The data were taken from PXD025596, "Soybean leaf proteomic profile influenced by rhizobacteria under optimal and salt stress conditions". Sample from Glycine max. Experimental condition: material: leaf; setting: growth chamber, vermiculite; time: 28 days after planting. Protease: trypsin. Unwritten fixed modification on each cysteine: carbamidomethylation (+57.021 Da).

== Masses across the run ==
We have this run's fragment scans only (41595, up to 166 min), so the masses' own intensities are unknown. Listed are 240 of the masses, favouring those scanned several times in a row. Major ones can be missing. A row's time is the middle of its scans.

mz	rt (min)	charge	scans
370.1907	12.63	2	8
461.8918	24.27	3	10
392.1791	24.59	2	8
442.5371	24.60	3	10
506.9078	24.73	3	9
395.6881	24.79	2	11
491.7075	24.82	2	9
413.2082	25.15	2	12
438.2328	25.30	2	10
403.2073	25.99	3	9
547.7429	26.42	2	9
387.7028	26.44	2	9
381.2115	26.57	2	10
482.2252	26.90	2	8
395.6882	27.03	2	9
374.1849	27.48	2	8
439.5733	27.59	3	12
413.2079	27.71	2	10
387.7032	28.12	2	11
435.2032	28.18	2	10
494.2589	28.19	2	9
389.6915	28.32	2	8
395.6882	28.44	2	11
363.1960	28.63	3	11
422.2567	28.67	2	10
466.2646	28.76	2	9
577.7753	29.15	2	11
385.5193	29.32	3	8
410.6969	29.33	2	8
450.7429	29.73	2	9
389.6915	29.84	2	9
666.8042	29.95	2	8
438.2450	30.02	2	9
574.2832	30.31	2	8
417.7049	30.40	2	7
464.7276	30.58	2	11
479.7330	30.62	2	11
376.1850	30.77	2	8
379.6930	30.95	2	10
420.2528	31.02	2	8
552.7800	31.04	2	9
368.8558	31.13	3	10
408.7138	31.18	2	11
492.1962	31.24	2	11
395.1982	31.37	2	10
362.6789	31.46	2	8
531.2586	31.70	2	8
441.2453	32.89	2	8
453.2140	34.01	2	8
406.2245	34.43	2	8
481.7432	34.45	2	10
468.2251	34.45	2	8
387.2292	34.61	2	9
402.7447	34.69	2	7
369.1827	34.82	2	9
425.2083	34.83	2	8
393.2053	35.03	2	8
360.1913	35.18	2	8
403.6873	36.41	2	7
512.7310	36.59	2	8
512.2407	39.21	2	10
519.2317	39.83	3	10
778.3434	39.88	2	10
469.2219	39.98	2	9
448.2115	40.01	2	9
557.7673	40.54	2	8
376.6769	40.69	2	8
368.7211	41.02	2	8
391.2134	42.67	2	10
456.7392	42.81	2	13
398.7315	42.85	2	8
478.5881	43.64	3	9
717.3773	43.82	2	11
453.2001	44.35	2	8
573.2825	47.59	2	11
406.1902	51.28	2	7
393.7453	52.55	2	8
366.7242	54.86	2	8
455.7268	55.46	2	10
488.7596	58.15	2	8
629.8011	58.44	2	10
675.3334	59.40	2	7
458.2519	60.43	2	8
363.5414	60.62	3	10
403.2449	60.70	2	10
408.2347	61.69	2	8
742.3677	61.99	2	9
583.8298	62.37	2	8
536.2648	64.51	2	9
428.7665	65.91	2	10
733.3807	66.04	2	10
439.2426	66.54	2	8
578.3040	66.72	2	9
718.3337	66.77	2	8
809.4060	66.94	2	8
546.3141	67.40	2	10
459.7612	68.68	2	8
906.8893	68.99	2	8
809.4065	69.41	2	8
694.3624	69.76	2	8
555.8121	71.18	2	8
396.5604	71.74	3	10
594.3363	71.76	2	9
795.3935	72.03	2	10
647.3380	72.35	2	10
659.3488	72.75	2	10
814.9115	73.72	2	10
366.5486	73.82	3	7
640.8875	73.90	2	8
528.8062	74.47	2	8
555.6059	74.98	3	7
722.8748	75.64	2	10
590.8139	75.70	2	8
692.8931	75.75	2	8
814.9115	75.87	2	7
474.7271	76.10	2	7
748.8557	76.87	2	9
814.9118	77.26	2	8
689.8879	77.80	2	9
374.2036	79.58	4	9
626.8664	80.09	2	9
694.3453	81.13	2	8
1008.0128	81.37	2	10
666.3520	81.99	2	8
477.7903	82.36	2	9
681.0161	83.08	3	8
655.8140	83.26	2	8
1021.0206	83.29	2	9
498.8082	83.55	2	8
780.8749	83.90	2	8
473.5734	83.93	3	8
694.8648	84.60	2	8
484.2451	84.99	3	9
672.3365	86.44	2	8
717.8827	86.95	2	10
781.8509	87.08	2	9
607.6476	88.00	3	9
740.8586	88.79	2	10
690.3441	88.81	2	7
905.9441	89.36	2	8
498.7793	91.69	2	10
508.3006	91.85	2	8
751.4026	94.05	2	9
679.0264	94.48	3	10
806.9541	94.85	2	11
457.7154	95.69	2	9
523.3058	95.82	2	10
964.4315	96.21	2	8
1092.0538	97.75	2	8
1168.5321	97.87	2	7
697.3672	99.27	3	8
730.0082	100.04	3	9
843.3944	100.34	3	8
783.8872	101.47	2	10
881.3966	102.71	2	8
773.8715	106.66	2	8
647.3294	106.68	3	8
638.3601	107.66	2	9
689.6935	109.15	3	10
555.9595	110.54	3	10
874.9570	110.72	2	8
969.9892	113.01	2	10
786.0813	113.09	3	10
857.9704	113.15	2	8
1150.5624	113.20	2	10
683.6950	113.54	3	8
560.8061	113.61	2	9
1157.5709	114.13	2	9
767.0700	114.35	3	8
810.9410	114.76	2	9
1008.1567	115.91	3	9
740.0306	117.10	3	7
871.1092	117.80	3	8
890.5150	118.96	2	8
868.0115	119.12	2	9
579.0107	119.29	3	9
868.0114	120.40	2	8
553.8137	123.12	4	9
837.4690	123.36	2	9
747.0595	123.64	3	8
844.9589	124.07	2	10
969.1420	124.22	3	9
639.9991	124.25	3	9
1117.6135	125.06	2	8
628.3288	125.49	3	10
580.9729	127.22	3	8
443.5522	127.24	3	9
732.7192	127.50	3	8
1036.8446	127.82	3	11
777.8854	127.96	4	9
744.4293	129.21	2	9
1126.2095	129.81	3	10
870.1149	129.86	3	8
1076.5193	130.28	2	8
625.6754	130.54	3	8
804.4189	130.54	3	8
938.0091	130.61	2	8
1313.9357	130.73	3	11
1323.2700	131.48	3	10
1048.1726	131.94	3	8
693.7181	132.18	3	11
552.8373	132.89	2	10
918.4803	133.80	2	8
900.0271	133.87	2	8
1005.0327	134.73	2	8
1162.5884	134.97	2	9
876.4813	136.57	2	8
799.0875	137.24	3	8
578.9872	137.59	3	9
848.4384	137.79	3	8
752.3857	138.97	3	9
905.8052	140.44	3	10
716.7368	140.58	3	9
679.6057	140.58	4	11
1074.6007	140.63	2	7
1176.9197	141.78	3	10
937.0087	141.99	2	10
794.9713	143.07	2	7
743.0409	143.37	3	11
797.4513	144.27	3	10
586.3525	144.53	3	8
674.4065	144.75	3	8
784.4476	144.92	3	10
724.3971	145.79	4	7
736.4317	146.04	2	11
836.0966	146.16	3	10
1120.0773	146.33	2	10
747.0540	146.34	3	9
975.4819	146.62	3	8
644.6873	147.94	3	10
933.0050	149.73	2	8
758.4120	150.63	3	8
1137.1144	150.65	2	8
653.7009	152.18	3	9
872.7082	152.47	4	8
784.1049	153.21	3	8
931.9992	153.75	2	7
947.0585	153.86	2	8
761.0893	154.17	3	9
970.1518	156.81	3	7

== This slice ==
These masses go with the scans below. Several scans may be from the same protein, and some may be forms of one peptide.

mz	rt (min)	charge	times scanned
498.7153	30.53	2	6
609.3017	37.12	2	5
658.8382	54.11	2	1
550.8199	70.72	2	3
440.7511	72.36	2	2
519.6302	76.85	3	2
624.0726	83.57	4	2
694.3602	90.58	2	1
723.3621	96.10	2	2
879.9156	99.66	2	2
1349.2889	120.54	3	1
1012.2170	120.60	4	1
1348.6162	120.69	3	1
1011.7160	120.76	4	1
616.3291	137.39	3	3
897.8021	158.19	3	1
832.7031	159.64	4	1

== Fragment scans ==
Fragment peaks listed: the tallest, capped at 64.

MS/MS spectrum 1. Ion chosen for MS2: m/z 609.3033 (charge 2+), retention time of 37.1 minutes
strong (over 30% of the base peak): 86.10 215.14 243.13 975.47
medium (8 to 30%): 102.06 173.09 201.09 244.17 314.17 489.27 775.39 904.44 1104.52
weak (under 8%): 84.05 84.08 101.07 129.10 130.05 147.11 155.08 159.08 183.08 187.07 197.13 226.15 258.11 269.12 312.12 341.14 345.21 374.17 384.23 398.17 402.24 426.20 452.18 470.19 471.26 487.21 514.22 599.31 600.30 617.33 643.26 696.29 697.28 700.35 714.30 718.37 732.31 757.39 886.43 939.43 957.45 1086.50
Interpretation: IEAEGTQSGTPK 99%
From: Peptidyl-prolyl cis-trans isomerase (CYP34, A0A0R0HSJ5)
Fragment annotation: imm E-H2O = 84.05, imm K-NH3 = 84.08, imm L/I = 86.10, imm Q = 101.07, imm E = 102.06, y1-H2O = 129.10, y1 = 147.11, internal-GT = 159.08, internal-EA-CO = 173.09, internal-EA-H2O = 183.08, internal-EG = 187.07, internal-EA = 201.09, a2 = 215.14, y2-H2O = 226.15, b2 = 243.13, y2 = 244.17, internal-AEG = 258.11, b3 = 314.17, y3 = 345.21, internal-GTQS = 374.17, y4-H2O = 384.23, y4 = 402.24, y5-H2O = 471.26, y5 = 489.27, y6-H2O = 599.31, prec-H2O(2+) = 600.30, y6 = 617.33, y7 = 718.37, y8-H2O = 757.39, y8 = 775.39, y9-H2O = 886.43, y9 = 904.44, y10 = 975.47, y11-H2O = 1086.50, y11 = 1104.52

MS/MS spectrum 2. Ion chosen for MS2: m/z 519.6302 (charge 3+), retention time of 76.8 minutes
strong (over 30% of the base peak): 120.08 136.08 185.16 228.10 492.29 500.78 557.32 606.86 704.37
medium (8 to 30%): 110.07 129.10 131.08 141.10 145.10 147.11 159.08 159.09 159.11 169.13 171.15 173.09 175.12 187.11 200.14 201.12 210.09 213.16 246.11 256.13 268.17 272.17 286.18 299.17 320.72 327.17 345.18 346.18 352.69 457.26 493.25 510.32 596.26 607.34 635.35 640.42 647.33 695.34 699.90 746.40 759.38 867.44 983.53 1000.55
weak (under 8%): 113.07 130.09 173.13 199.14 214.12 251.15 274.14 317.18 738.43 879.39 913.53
Interpretation: ASSVVISGTDIVRPR 99%
From: Fumarylacetoacetase (LOC100817986, I1KZY9)
Fragment annotation: a2 = 131.08, b2 = 159.08, y1 = 175.12, b3-H2O = 228.10, b3 = 246.11, internal-SSV-H2O = 256.13, internal-SVV-H2O = 268.17, y2 = 272.17, internal-SSV = 274.14, internal-SVV = 286.18, a4 = 317.18, y5(2+) = 320.72, b4-H2O = 327.17, b4 = 345.18, y8(2+) = 457.26, y9(2+) = 500.78, y4-NH3 = 510.32, b6 = 557.32, y11(2+) = 606.86, y5 = 640.42, y13(2+) = 699.90, y6-NH3 = 738.43, y8 = 913.53, y9-NH3 = 983.53, y9 = 1000.55

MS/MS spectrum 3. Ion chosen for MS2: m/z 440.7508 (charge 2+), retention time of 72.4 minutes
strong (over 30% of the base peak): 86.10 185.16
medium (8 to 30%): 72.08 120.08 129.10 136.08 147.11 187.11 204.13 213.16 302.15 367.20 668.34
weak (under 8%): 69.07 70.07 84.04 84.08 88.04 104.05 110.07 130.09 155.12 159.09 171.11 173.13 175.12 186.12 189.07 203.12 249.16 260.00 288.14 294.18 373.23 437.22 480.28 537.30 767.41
Interpretation: IVMGLYGK 99%
From: a variant or close relative of Peptidyl-prolyl cis-trans isomerase (CYP34, A0A0R0HSJ5)
Fragment annotation: imm V = 72.08, imm K-NH3 = 84.08, imm L/I = 86.10, imm M = 104.05, y1-H2O = 129.10, y1-NH3 = 130.09, imm Y = 136.08, y1 = 147.11, internal-GL = 171.11, a2 = 185.16, y2-H2O = 186.12, y2-NH3 = 187.11, internal-MG = 189.07, y2 = 204.13, b2 = 213.16, internal-VMG = 288.14, internal-MGL = 302.15, y3 = 367.20, y4 = 480.28, y5 = 537.30, y6 = 668.34, y7 = 767.41

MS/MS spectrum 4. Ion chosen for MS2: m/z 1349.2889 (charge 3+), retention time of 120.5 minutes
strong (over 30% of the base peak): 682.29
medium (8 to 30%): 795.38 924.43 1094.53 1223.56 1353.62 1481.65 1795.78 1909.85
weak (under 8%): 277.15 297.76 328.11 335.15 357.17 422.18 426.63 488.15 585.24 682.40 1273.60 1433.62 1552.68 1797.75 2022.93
Interpretation: LITPEGEKEFECPDDVYILDQAEEEGLELPYSCR via the M+2 peak 80%; alternatively LITPEGEKEFECPDDVYILDQ(+0.98)AEEEGLELPYSCR via the M+1 peak 10%
From: Ferredoxin (LOC100808254, I1LTF4)
Fragment annotation (first sequence): internal-YI = 277.15, internal-PDD = 328.11, y2 = 335.15, internal-LDQ = 357.17, y3 = 422.18, internal-CPDD = 488.15, y4 = 585.24, y5 = 682.29, y6 = 795.38, y7 = 924.43, y9 = 1094.53, y10 = 1223.56, b22-NH3(2+) = 1273.60, y12 = 1481.65, y13 = 1552.68, y15 = 1795.78, b17 = 2022.93

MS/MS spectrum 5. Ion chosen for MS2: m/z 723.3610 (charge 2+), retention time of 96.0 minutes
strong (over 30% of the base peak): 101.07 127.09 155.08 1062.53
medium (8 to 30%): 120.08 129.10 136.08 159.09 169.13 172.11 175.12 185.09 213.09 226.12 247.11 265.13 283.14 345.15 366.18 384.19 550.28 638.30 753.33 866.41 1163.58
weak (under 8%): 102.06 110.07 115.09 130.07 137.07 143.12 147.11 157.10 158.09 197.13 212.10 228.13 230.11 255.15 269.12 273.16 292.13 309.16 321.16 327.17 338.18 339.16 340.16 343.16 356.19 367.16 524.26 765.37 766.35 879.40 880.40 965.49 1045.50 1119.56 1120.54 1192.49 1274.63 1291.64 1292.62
Interpretation: GPQTPVLDNWYR 99%
From: Fumarylacetoacetase (LOC100817986, I1KZY9)
Fragment annotation: imm Q = 101.07, a2 = 127.09, imm Y = 136.08, b2-H2O = 137.07, b2 = 155.08, y1-NH3 = 158.09, imm W = 159.09, internal-PV-CO = 169.13, y1 = 175.12, internal-PV = 197.13, internal-QT-H2O = 212.10, internal-PQ = 226.12, internal-QT = 230.11, a3 = 255.15, b3-H2O = 265.13, b3 = 283.14, internal-PQT-H2O = 309.16, y2-NH3 = 321.16, internal-PQT = 327.17, y2 = 338.18, internal-LDN = 343.16, a4 = 356.19, b4-H2O = 366.18, b4-NH3 = 367.16, b4 = 384.19, y3 = 524.26, y4 = 638.30, y5 = 753.33, y6 = 866.41, y7 = 965.49, y8-NH3 = 1045.50, y8 = 1062.53, y9 = 1163.58, y10 = 1291.64

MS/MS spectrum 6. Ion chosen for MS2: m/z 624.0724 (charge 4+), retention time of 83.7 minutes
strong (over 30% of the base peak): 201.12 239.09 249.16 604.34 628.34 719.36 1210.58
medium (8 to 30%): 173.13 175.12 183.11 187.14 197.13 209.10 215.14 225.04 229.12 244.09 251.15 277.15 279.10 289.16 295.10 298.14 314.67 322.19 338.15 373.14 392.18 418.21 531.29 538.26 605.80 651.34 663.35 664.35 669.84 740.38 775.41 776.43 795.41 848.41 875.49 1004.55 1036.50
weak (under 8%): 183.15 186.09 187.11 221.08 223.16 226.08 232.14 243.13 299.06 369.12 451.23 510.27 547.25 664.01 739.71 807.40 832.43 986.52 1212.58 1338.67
Interpretation: IYDISLEAHIKPAGHEDSGVVSR 90%
From: Fumarylacetoacetase (LOC100817986, I1KZY9)
Fragment annotation: y1 = 175.12, a2 = 249.16, b2 = 277.15, internal-AHI = 322.19, internal-EAH = 338.15, b3 = 392.18, internal-LEAH = 451.23, y6 = 604.34, y12(2+) = 605.80, y13(2+) = 669.84, y7 = 719.36, y21(3+) = 739.71, y8 = 848.41, y12 = 1210.58, y13 = 1338.67
Probable co-eluting peptide: IADHQGPLSSSFPIENR, charge 3, m/z 623.31; its peaks: y2 = 289.16, y4 = 531.29, y5 = 628.34, y6 = 775.41, b8 = 832.43, y9 = 1036.50

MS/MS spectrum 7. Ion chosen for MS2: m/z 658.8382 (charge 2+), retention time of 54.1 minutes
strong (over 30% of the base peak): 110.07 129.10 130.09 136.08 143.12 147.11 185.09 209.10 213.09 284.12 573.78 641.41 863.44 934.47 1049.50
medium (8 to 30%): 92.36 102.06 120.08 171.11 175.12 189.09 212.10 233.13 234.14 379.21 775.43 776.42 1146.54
Interpretation: AVPDASSTQEAIK 99%
From: Methyltransferase domain-containing protein (GLYMA_06G283600, K7KXV9)
Fragment annotation: imm E = 102.06, y1-H2O = 129.10, y1-NH3 = 130.09, a2 = 143.12, y1 = 147.11, b2 = 171.11, internal-PD-CO = 185.09, internal-ST = 189.09, internal-PD = 213.09, internal-PDA = 284.12, y11(2+) = 573.78, y7 = 776.42, y8 = 863.44, y9 = 934.47, y10 = 1049.50, y11 = 1146.54

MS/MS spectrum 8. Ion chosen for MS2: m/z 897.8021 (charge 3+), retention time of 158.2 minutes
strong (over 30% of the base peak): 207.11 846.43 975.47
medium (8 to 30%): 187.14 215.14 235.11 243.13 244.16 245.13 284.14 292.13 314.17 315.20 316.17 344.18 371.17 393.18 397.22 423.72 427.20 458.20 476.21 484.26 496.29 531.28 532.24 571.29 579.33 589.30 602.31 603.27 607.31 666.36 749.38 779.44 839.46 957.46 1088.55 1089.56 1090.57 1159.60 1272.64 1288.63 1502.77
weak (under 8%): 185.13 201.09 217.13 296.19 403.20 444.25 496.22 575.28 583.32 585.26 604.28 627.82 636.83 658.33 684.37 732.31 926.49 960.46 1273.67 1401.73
Interpretation: SFGTTISPWIVTLEALEPFASEAPK 99%
From: Fumarylacetoacetase (LOC100817986, I1KZY9)
Fragment annotation: internal-AL = 185.13, internal-TI-CO = 187.14, internal-EA = 201.09, a2 = 207.11, internal-TI = 215.14, internal-PF-CO = 217.13, b2 = 235.11, internal-LE = 243.13, y2 = 244.16, internal-PF = 245.13, internal-PW = 284.14, b3 = 292.13, internal-LEA = 314.17, y3 = 315.20, internal-PFA = 316.17, internal-TLE = 344.18, internal-SPW = 371.17, b4 = 393.18, internal-PWI = 397.22, internal-PFAS = 403.20, y8(2+) = 423.72, y4 = 444.25, b5-H2O = 476.21, internal-ISPW = 484.26, internal-PWIV = 496.29, y5 = 531.28, b6-H2O = 589.30, y6 = 602.31, b6 = 607.31, y7 = 749.38, y8 = 846.43, y9-H2O = 957.46, y9 = 975.47, y10 = 1088.55, b10 = 1090.57, y11 = 1159.60, b12-H2O = 1272.64, y12 = 1288.63, y13 = 1401.73, y14 = 1502.77

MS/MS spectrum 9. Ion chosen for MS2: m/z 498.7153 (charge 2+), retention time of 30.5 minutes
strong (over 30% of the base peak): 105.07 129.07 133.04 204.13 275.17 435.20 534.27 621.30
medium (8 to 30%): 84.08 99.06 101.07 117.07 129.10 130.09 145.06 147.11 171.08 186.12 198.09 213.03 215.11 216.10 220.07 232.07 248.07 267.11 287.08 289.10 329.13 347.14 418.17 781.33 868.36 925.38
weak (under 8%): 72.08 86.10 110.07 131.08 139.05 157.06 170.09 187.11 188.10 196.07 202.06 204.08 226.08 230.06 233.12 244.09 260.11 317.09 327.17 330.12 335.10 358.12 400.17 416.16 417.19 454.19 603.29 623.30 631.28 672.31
Interpretation: AGSCSVCAGK 99%
From: Ferredoxin (LOC100808254, I1LTF4)
Fragment annotation: imm V = 72.08, imm K-NH3 = 84.08, a2 = 101.07, internal-GS-CO = 117.07, b2 = 129.07, y1-H2O = 129.10, y1-NH3 = 130.09, imm C(cam) = 133.04, internal-GS = 145.06, y1 = 147.11, y2-H2O = 186.12, y2-NH3 = 187.11, a3 = 188.10, b3-H2O = 198.09, internal-CA-CO = 204.08, y2 = 204.13, b3 = 216.10, internal-SC-CO = 220.07, internal-SC-H2O = 230.06, internal-CA = 232.07, internal-SC = 248.07, internal-VC = 260.11, y3 = 275.17, internal-CAG = 289.10, internal-SCS-H2O = 317.09, internal-CSV-H2O = 329.13, internal-SCS = 335.10, internal-CSV = 347.14, b4-H2O = 358.12, y4-H2O = 417.19, y4-NH3 = 418.17, y4 = 435.20, y9-H2O(2+) = 454.19, y5 = 534.27, y6-H2O = 603.29, y6 = 621.30, y7 = 781.33, y8 = 868.36, y9 = 925.38

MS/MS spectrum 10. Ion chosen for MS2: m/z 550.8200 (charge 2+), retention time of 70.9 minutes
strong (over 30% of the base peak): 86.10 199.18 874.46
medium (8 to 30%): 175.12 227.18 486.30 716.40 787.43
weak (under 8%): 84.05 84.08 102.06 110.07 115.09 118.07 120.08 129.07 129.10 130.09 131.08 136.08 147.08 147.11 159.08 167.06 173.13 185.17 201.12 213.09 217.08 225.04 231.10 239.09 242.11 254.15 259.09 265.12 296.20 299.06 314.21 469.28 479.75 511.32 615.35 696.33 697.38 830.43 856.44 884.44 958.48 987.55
Interpretation: LLSATEPTLR 99%
From: Fumarylacetoacetase (LOC100817986, I1KZY9)
Fragment annotation: imm E-H2O = 84.05, imm L/I = 86.10, imm E = 102.06, internal-SA-CO = 131.08, internal-SA = 159.08, internal-LS-CO = 173.13, y1 = 175.12, a2 = 199.18, internal-LS = 201.12, internal-TE-H2O = 213.09, b2 = 227.18, internal-TE = 231.10, b3-H2O = 296.20, b3 = 314.21, y4-NH3 = 469.28, y4 = 486.30, y6 = 716.40, y7 = 787.43, y8-H2O = 856.44, y8 = 874.46, y9 = 987.55

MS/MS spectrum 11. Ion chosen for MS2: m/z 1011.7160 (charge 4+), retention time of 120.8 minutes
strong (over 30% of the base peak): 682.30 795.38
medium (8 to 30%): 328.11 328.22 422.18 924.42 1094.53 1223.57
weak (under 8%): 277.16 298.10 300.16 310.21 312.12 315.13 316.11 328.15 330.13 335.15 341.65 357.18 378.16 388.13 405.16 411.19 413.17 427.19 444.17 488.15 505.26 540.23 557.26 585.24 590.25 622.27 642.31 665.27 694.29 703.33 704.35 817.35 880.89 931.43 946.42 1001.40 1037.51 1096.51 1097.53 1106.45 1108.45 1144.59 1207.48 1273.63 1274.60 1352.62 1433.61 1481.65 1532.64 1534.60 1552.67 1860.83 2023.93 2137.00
Interpretation: LITPEGEKEFECPDDVYILDQAEEEGLELPYSCR 90%
From: Ferredoxin (LOC100808254, I1LTF4)
Fragment annotation: internal-YI = 277.16, internal-EGE-H2O = 298.10, internal-EGL = 300.16, b3-H2O = 310.21, internal-DQA = 315.13, internal-EGE = 316.11, internal-PDD = 328.11, internal-TPE = 328.15, b3 = 328.22, internal-DDV = 330.13, y2 = 335.15, y5(2+) = 341.65, internal-LDQ = 357.18, internal-DVY = 378.16, internal-EEE = 388.13, y3-NH3 = 405.16, internal-PEGE = 413.17, y3 = 422.18, internal-PDDV = 427.19, internal-DQAE = 444.17, internal-CPDD = 488.15, internal-YILD = 505.26, y4 = 585.24, y5-NH3 = 665.27, y5 = 682.30, internal-PDDVYI = 703.33, y6 = 795.38, b15(2+) = 880.89, y7 = 924.42, y16-NH3(2+) = 946.42, y8 = 1037.51, y9 = 1094.53, b10 = 1144.59, y10 = 1223.57, b11 = 1273.63, y11 = 1352.62, y12 = 1481.65

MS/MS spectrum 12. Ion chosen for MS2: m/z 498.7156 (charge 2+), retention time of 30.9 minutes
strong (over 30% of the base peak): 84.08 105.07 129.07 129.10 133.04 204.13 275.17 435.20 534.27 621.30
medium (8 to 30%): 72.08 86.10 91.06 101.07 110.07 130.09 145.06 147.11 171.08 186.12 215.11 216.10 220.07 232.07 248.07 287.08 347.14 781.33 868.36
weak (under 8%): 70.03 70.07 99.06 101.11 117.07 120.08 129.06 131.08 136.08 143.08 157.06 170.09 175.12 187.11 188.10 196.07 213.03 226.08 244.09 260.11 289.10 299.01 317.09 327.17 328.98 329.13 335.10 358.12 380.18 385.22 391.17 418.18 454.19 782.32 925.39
The same precursor as scan 9 and at about the same time. The peaks in common include that scan's y2, y3, y4, y5, y6, y7, y8 and y9.
Interpretation: AGSCSVCAGK 99%
From: Ferredoxin (LOC100808254, I1LTF4)
Fragment annotation: imm V = 72.08, imm K-NH3 = 84.08, a2 = 101.07, imm K = 101.11, internal-GS-CO = 117.07, b2 = 129.07, y1-H2O = 129.10, y1-NH3 = 130.09, imm C(cam) = 133.04, internal-GS = 145.06, y1 = 147.11, y2-H2O = 186.12, y2-NH3 = 187.11, a3 = 188.10, y2 = 204.13, b3 = 216.10, internal-SC-CO = 220.07, internal-CA = 232.07, internal-SC = 248.07, internal-VC = 260.11, y3 = 275.17, internal-CAG = 289.10, internal-SCS-H2O = 317.09, internal-CSV-H2O = 329.13, internal-SCS = 335.10, internal-CSV = 347.14, b4-H2O = 358.12, y7(2+) = 391.17, y4-NH3 = 418.18, y4 = 435.20, y9-H2O(2+) = 454.19, y5 = 534.27, y6 = 621.30, y7 = 781.33, y8 = 868.36, y9 = 925.39

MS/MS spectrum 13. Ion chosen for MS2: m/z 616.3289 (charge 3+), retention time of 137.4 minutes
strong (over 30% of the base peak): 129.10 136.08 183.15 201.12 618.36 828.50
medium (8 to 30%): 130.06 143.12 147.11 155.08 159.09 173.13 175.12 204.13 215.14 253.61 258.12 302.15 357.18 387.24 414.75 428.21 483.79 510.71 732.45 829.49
Interpretation: DIQAWEYIPLGPFLGK 90%
From: Fumarylacetoacetase (LOC100817986, I1KZY9)
Fragment annotation: y1-H2O = 129.10, imm Y = 136.08, y1 = 147.11, internal-GP = 155.08, imm W = 159.09, a2 = 201.12, y2 = 204.13, internal-AW = 258.12, internal-GPF = 302.15, b3 = 357.18, y8(2+) = 414.75, b4 = 428.21, y6 = 618.36, y8 = 828.50

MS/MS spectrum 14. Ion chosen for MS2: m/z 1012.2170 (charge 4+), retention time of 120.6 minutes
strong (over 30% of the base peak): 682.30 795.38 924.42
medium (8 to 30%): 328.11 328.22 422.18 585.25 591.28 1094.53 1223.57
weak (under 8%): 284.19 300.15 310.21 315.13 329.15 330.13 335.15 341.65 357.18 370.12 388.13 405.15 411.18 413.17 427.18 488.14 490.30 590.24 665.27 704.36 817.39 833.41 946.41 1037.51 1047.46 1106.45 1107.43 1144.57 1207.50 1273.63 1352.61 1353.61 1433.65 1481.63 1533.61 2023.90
Interpretation: LITPEGEKEFECPDDVYILDQAEEEGLELPYSCR via the M+2 peak 85%; alternatively LITPEGEKEFECPDDVYILDQ(+0.98)AEEEGLELPYSCR via the M+1 peak 5%
From: Ferredoxin (LOC100808254, I1LTF4)
Fragment annotation (first sequence): internal-EGL = 300.15, b3-H2O = 310.21, internal-DQA = 315.13, internal-PDD = 328.11, b3 = 328.22, internal-QAE = 329.15, internal-DDV = 330.13, y2 = 335.15, y5(2+) = 341.65, internal-LDQ = 357.18, internal-EEE-H2O = 370.12, internal-EEE = 388.13, y3-NH3 = 405.15, internal-PEGE = 413.17, y3 = 422.18, internal-PDDV = 427.18, internal-CPDD = 488.14, y4 = 585.25, internal-PDDVY = 590.24, y5-NH3 = 665.27, y5 = 682.30, y6 = 795.38, y7 = 924.42, y16-NH3(2+) = 946.41, y8 = 1037.51, y9 = 1094.53, b10 = 1144.57, y10 = 1223.57, b11 = 1273.63, y11 = 1352.61, y11 M+1 = 1353.61, b12 = 1433.65, y12 = 1481.63

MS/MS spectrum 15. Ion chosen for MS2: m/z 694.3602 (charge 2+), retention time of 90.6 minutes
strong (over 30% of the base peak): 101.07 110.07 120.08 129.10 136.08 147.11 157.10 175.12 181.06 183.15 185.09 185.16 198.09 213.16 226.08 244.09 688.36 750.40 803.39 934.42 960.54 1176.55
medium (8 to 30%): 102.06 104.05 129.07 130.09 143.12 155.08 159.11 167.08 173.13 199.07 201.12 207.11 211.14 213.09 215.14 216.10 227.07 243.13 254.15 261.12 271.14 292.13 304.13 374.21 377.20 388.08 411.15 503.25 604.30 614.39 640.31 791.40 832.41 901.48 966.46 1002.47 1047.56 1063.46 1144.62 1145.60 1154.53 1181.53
Interpretation: QDPSPLPYLTEK 99%
From: Fumarylacetoacetase (LOC100817986, I1KZY9)
Fragment annotation: a1 = 101.07, imm E = 102.06, y1-H2O = 129.10, y1-NH3 = 130.09, imm Y = 136.08, y1 = 147.11, a2 = 216.10, b2-H2O = 226.08, b2-NH3 = 227.07, b2 = 244.09, internal-LPY = 374.21, y3 = 377.20, b4-NH3 = 411.15, internal-PYLTE = 604.30, y6 = 750.40, y8 = 960.54, y10 = 1144.62

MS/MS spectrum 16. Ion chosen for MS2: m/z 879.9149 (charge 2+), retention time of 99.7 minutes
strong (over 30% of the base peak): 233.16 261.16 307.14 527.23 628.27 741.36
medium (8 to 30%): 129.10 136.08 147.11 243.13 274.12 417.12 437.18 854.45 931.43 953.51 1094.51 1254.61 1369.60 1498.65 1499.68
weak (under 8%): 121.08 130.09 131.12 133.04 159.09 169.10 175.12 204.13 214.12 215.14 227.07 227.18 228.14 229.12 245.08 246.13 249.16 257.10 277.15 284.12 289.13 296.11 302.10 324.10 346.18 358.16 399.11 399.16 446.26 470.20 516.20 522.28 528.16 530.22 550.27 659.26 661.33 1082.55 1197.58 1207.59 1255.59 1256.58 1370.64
Interpretation: FLEDGDEVILTGYCK 99%
From: Fumarylacetoacetase (LOC100817986, I1KZY9)
Fragment annotation: y1-H2O = 129.10, y1-NH3 = 130.09, imm C(cam) = 133.04, imm Y = 136.08, y1 = 147.11, internal-LT = 215.14, internal-ED-H2O = 227.07, internal-IL = 227.18, internal-EV = 229.12, a2 = 233.16, internal-LE = 243.13, internal-ED = 245.08, b2 = 261.16, y2-H2O = 289.13, internal-YC-CO = 296.11, internal-EDG = 302.10, y2 = 307.14, internal-YC = 324.10, internal-LED = 358.16, internal-EDGD = 417.12, y3 = 470.20, y4 = 527.23, y5 = 628.27, b6-H2O = 659.26, y6 = 741.36, y7 = 854.45, y8 = 953.51, y9 = 1082.55, y10 = 1197.58, y11 = 1254.61

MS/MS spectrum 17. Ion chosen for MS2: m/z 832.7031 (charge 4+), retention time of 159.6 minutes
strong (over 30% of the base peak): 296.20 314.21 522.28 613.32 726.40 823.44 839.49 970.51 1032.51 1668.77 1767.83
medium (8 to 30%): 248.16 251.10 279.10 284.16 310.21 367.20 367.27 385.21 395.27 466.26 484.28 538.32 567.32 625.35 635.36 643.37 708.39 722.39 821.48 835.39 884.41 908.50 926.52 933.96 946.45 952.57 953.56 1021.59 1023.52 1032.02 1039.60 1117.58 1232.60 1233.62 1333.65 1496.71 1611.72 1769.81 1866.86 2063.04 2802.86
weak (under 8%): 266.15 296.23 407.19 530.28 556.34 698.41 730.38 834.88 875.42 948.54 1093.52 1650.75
Interpretation: SLLPVSTVELLLPVVVGDYTDFFTSLHHTK 99%
From: a variant or close relative of Fumarylacetoacetase (LOC100817986, I1KZY9)
Fragment annotation: y2 = 248.16, internal-DY-CO = 251.10, internal-PVS-H2O = 266.15, internal-DY = 279.10, internal-PVS = 284.16, b3-H2O = 296.20, internal-LPV = 310.21, b3 = 314.21, y3 = 385.21, internal-PVVV = 395.27, internal-PVSTV = 484.28, y4 = 522.28, internal-PVVVGD = 567.32, internal-PVSTVE = 613.32, y5 = 635.36, b7 = 698.41, y6 = 722.39, y7 = 823.44, y14(2+) = 834.88, y15-H2O(2+) = 875.42, y15(2+) = 884.41, b9-H2O = 908.50, b9 = 926.52, y16(2+) = 933.96, y8 = 970.51, b10-H2O = 1021.59, y18(2+) = 1032.02, b10 = 1039.60, y9 = 1117.58, y10 = 1232.60, y11 = 1333.65, y12 = 1496.71, y13 = 1611.72, y14-H2O = 1650.75, y14 = 1668.77, y15 = 1767.83, y18 = 2063.04

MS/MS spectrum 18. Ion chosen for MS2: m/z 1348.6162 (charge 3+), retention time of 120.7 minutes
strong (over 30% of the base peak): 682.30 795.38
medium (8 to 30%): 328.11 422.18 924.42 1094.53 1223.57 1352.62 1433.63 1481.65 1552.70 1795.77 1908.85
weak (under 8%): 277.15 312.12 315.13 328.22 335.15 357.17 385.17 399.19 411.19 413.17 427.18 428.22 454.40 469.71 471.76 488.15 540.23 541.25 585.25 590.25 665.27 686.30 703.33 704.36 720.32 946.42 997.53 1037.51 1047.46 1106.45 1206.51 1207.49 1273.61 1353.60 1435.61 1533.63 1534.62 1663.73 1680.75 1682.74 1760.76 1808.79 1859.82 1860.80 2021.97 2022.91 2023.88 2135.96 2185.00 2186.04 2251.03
Same neutral mass as scan 11, in a different charge state and at about the same time. Shared peaks include scan 11's y5, y6, y7, y8, y9, y10, y11 and y12.
Interpretation: LITPEGEKEFECPDDVYILDQAEEEGLELPYSCR 99%
From: Ferredoxin (LOC100808254, I1LTF4)
Fragment annotation: internal-YI = 277.15, internal-DQA = 315.13, internal-PDD = 328.11, b3 = 328.22, y2 = 335.15, internal-LDQ = 357.17, internal-PEGE = 413.17, y3 = 422.18, internal-PDDV = 427.18, internal-LDQA = 428.22, internal-CPDD = 488.15, y4 = 585.25, internal-PDDVY = 590.25, y5-NH3 = 665.27, y5 = 682.30, internal-PDDVYI = 703.33, y6 = 795.38, y7 = 924.42, y16-NH3(2+) = 946.42, b9 = 997.53, y8 = 1037.51, y9 = 1094.53, y10 = 1223.57, b11 = 1273.61, y11 = 1352.62, y12 = 1481.65, y13 = 1552.70, y14-NH3 = 1663.73, y14 = 1680.75, b15 = 1760.76, y15 = 1795.77, b16 = 1859.82, y16 = 1908.85, y17 = 2021.97, b17 = 2022.91, b18 = 2135.96, y18 = 2185.00

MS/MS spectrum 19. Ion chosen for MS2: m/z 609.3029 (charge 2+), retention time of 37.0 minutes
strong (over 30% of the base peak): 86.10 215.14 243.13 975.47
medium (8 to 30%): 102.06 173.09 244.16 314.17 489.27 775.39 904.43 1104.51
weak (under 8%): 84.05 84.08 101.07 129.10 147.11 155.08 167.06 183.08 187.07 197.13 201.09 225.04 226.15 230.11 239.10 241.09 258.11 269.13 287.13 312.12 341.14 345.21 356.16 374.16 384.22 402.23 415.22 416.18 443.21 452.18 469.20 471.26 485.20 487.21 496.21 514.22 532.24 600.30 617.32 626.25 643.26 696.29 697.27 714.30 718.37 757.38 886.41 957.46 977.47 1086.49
Same precursor as scan 1 and at about the same time. Recurring here: that scan's y4, y5, y6, y7, y8, y9, y10 and y11.
Interpretation: IEAEGTQSGTPK 99%
From: Peptidyl-prolyl cis-trans isomerase (CYP34, A0A0R0HSJ5)
Fragment annotation: imm E-H2O = 84.05, imm K-NH3 = 84.08, imm L/I = 86.10, imm Q = 101.07, imm E = 102.06, y1-H2O = 129.10, y1 = 147.11, internal-EA-CO = 173.09, internal-EA-H2O = 183.08, internal-EG = 187.07, internal-EA = 201.09, a2 = 215.14, y2-H2O = 226.15, internal-TQ = 230.11, b2 = 243.13, y2 = 244.16, internal-AEG = 258.11, internal-GTQ-H2O = 269.13, internal-GTQ = 287.13, b3 = 314.17, y3 = 345.21, internal-GTQS = 374.16, y4-H2O = 384.22, y4 = 402.23, a4 = 415.22, internal-EGTQ = 416.18, b4 = 443.21, y5-H2O = 471.26, y5 = 489.27, prec-H2O(2+) = 600.30, y6 = 617.32, y7 = 718.37, y8-H2O = 757.38, y8 = 775.39, y9 = 904.43, y10-H2O = 957.46, y10 = 975.47, y11 = 1104.51

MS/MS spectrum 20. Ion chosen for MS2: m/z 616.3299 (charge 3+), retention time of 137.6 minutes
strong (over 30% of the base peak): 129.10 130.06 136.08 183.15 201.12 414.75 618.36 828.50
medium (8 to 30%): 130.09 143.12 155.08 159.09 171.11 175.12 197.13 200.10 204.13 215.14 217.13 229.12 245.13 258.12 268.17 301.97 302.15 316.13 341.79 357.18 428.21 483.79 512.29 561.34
Same precursor as scan 13 and at about the same time. Shared peaks include that scan's b3, b4, y2, y6, y8 and y8(2+).
Interpretation: DIQAWEYIPLGPFLGK 90%
From: Fumarylacetoacetase (LOC100817986, I1KZY9)
Fragment annotation: y1-H2O = 129.10, y1-NH3 = 130.09, imm Y = 136.08, internal-LG-CO = 143.12, internal-GP = 155.08, imm W = 159.09, internal-LG = 171.11, internal-QA = 200.10, a2 = 201.12, y2 = 204.13, internal-PF-CO = 217.13, b2 = 229.12, internal-PF = 245.13, internal-AW = 258.12, internal-PLG = 268.17, internal-GPF = 302.15, internal-WE = 316.13, b3 = 357.18, y8(2+) = 414.75, b4 = 428.21, internal-PLGPF = 512.29, y5 = 561.34, y6 = 618.36, y8 = 828.50

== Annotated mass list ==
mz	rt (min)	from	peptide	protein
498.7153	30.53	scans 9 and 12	AGSCSVCAGK	Ferredoxin (I1LTF4)
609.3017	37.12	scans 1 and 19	IEAEGTQSGTPK	CYP34
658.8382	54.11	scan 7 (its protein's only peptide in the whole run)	AVPDASSTQEAIK	Methyltransferase domain-containing protein (K7KXV9) (rests on one peptide)
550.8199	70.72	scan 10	LLSATEPTLR	Fumarylacetoacetase (I1KZY9)
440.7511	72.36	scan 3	IVMGLYGK	a variant or close relative of CYP34
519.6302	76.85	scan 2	ASSVVISGTDIVRPR	Fumarylacetoacetase (I1KZY9)
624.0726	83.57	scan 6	IYDISLEAHIKPAGHEDSGVVSR	Fumarylacetoacetase (I1KZY9)
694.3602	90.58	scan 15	QDPSPLPYLTEK	Fumarylacetoacetase (I1KZY9)
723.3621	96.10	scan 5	GPQTPVLDNWYR	Fumarylacetoacetase (I1KZY9)
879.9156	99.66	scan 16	FLEDGDEVILTGYCK	Fumarylacetoacetase (I1KZY9)
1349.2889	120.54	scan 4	LITPEGEKEFECPDDVYILDQAEEEGLELPYSCR via the M+2 peak (uncertain)	Ferredoxin (I1LTF4)
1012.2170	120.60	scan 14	LITPEGEKEFECPDDVYILDQAEEEGLELPYSCR via the M+2 peak	Ferredoxin (I1LTF4)
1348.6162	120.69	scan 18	LITPEGEKEFECPDDVYILDQAEEEGLELPYSCR	Ferredoxin (I1LTF4)
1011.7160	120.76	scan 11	LITPEGEKEFECPDDVYILDQAEEEGLELPYSCR	Ferredoxin (I1LTF4)
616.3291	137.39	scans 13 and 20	DIQAWEYIPLGPFLGK	Fumarylacetoacetase (I1KZY9)
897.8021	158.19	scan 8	SFGTTISPWIVTLEALEPFASEAPK	Fumarylacetoacetase (I1KZY9)
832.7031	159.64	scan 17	SLLPVSTVELLLPVVVGDYTDFFTSLHHTK	a variant or close relative of Fumarylacetoacetase (I1KZY9)

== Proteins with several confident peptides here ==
- Scans 1, 3 and 19: 2 peptides of Peptidyl-prolyl cis-trans isomerase (CYP34, A0A0R0HSJ5) or of its close relatives.
- Scans 2, 5, 6, 8, 10, 13, 15, 16, 17 and 20: 9 peptides of Fumarylacetoacetase (LOC100817986, I1KZY9) or of its close relatives.
- Scans 4, 9, 11, 12, 14 and 18: 2 peptides of Ferredoxin (LOC100808254, I1LTF4). These scans cover residues 56-99 of its 147 residues.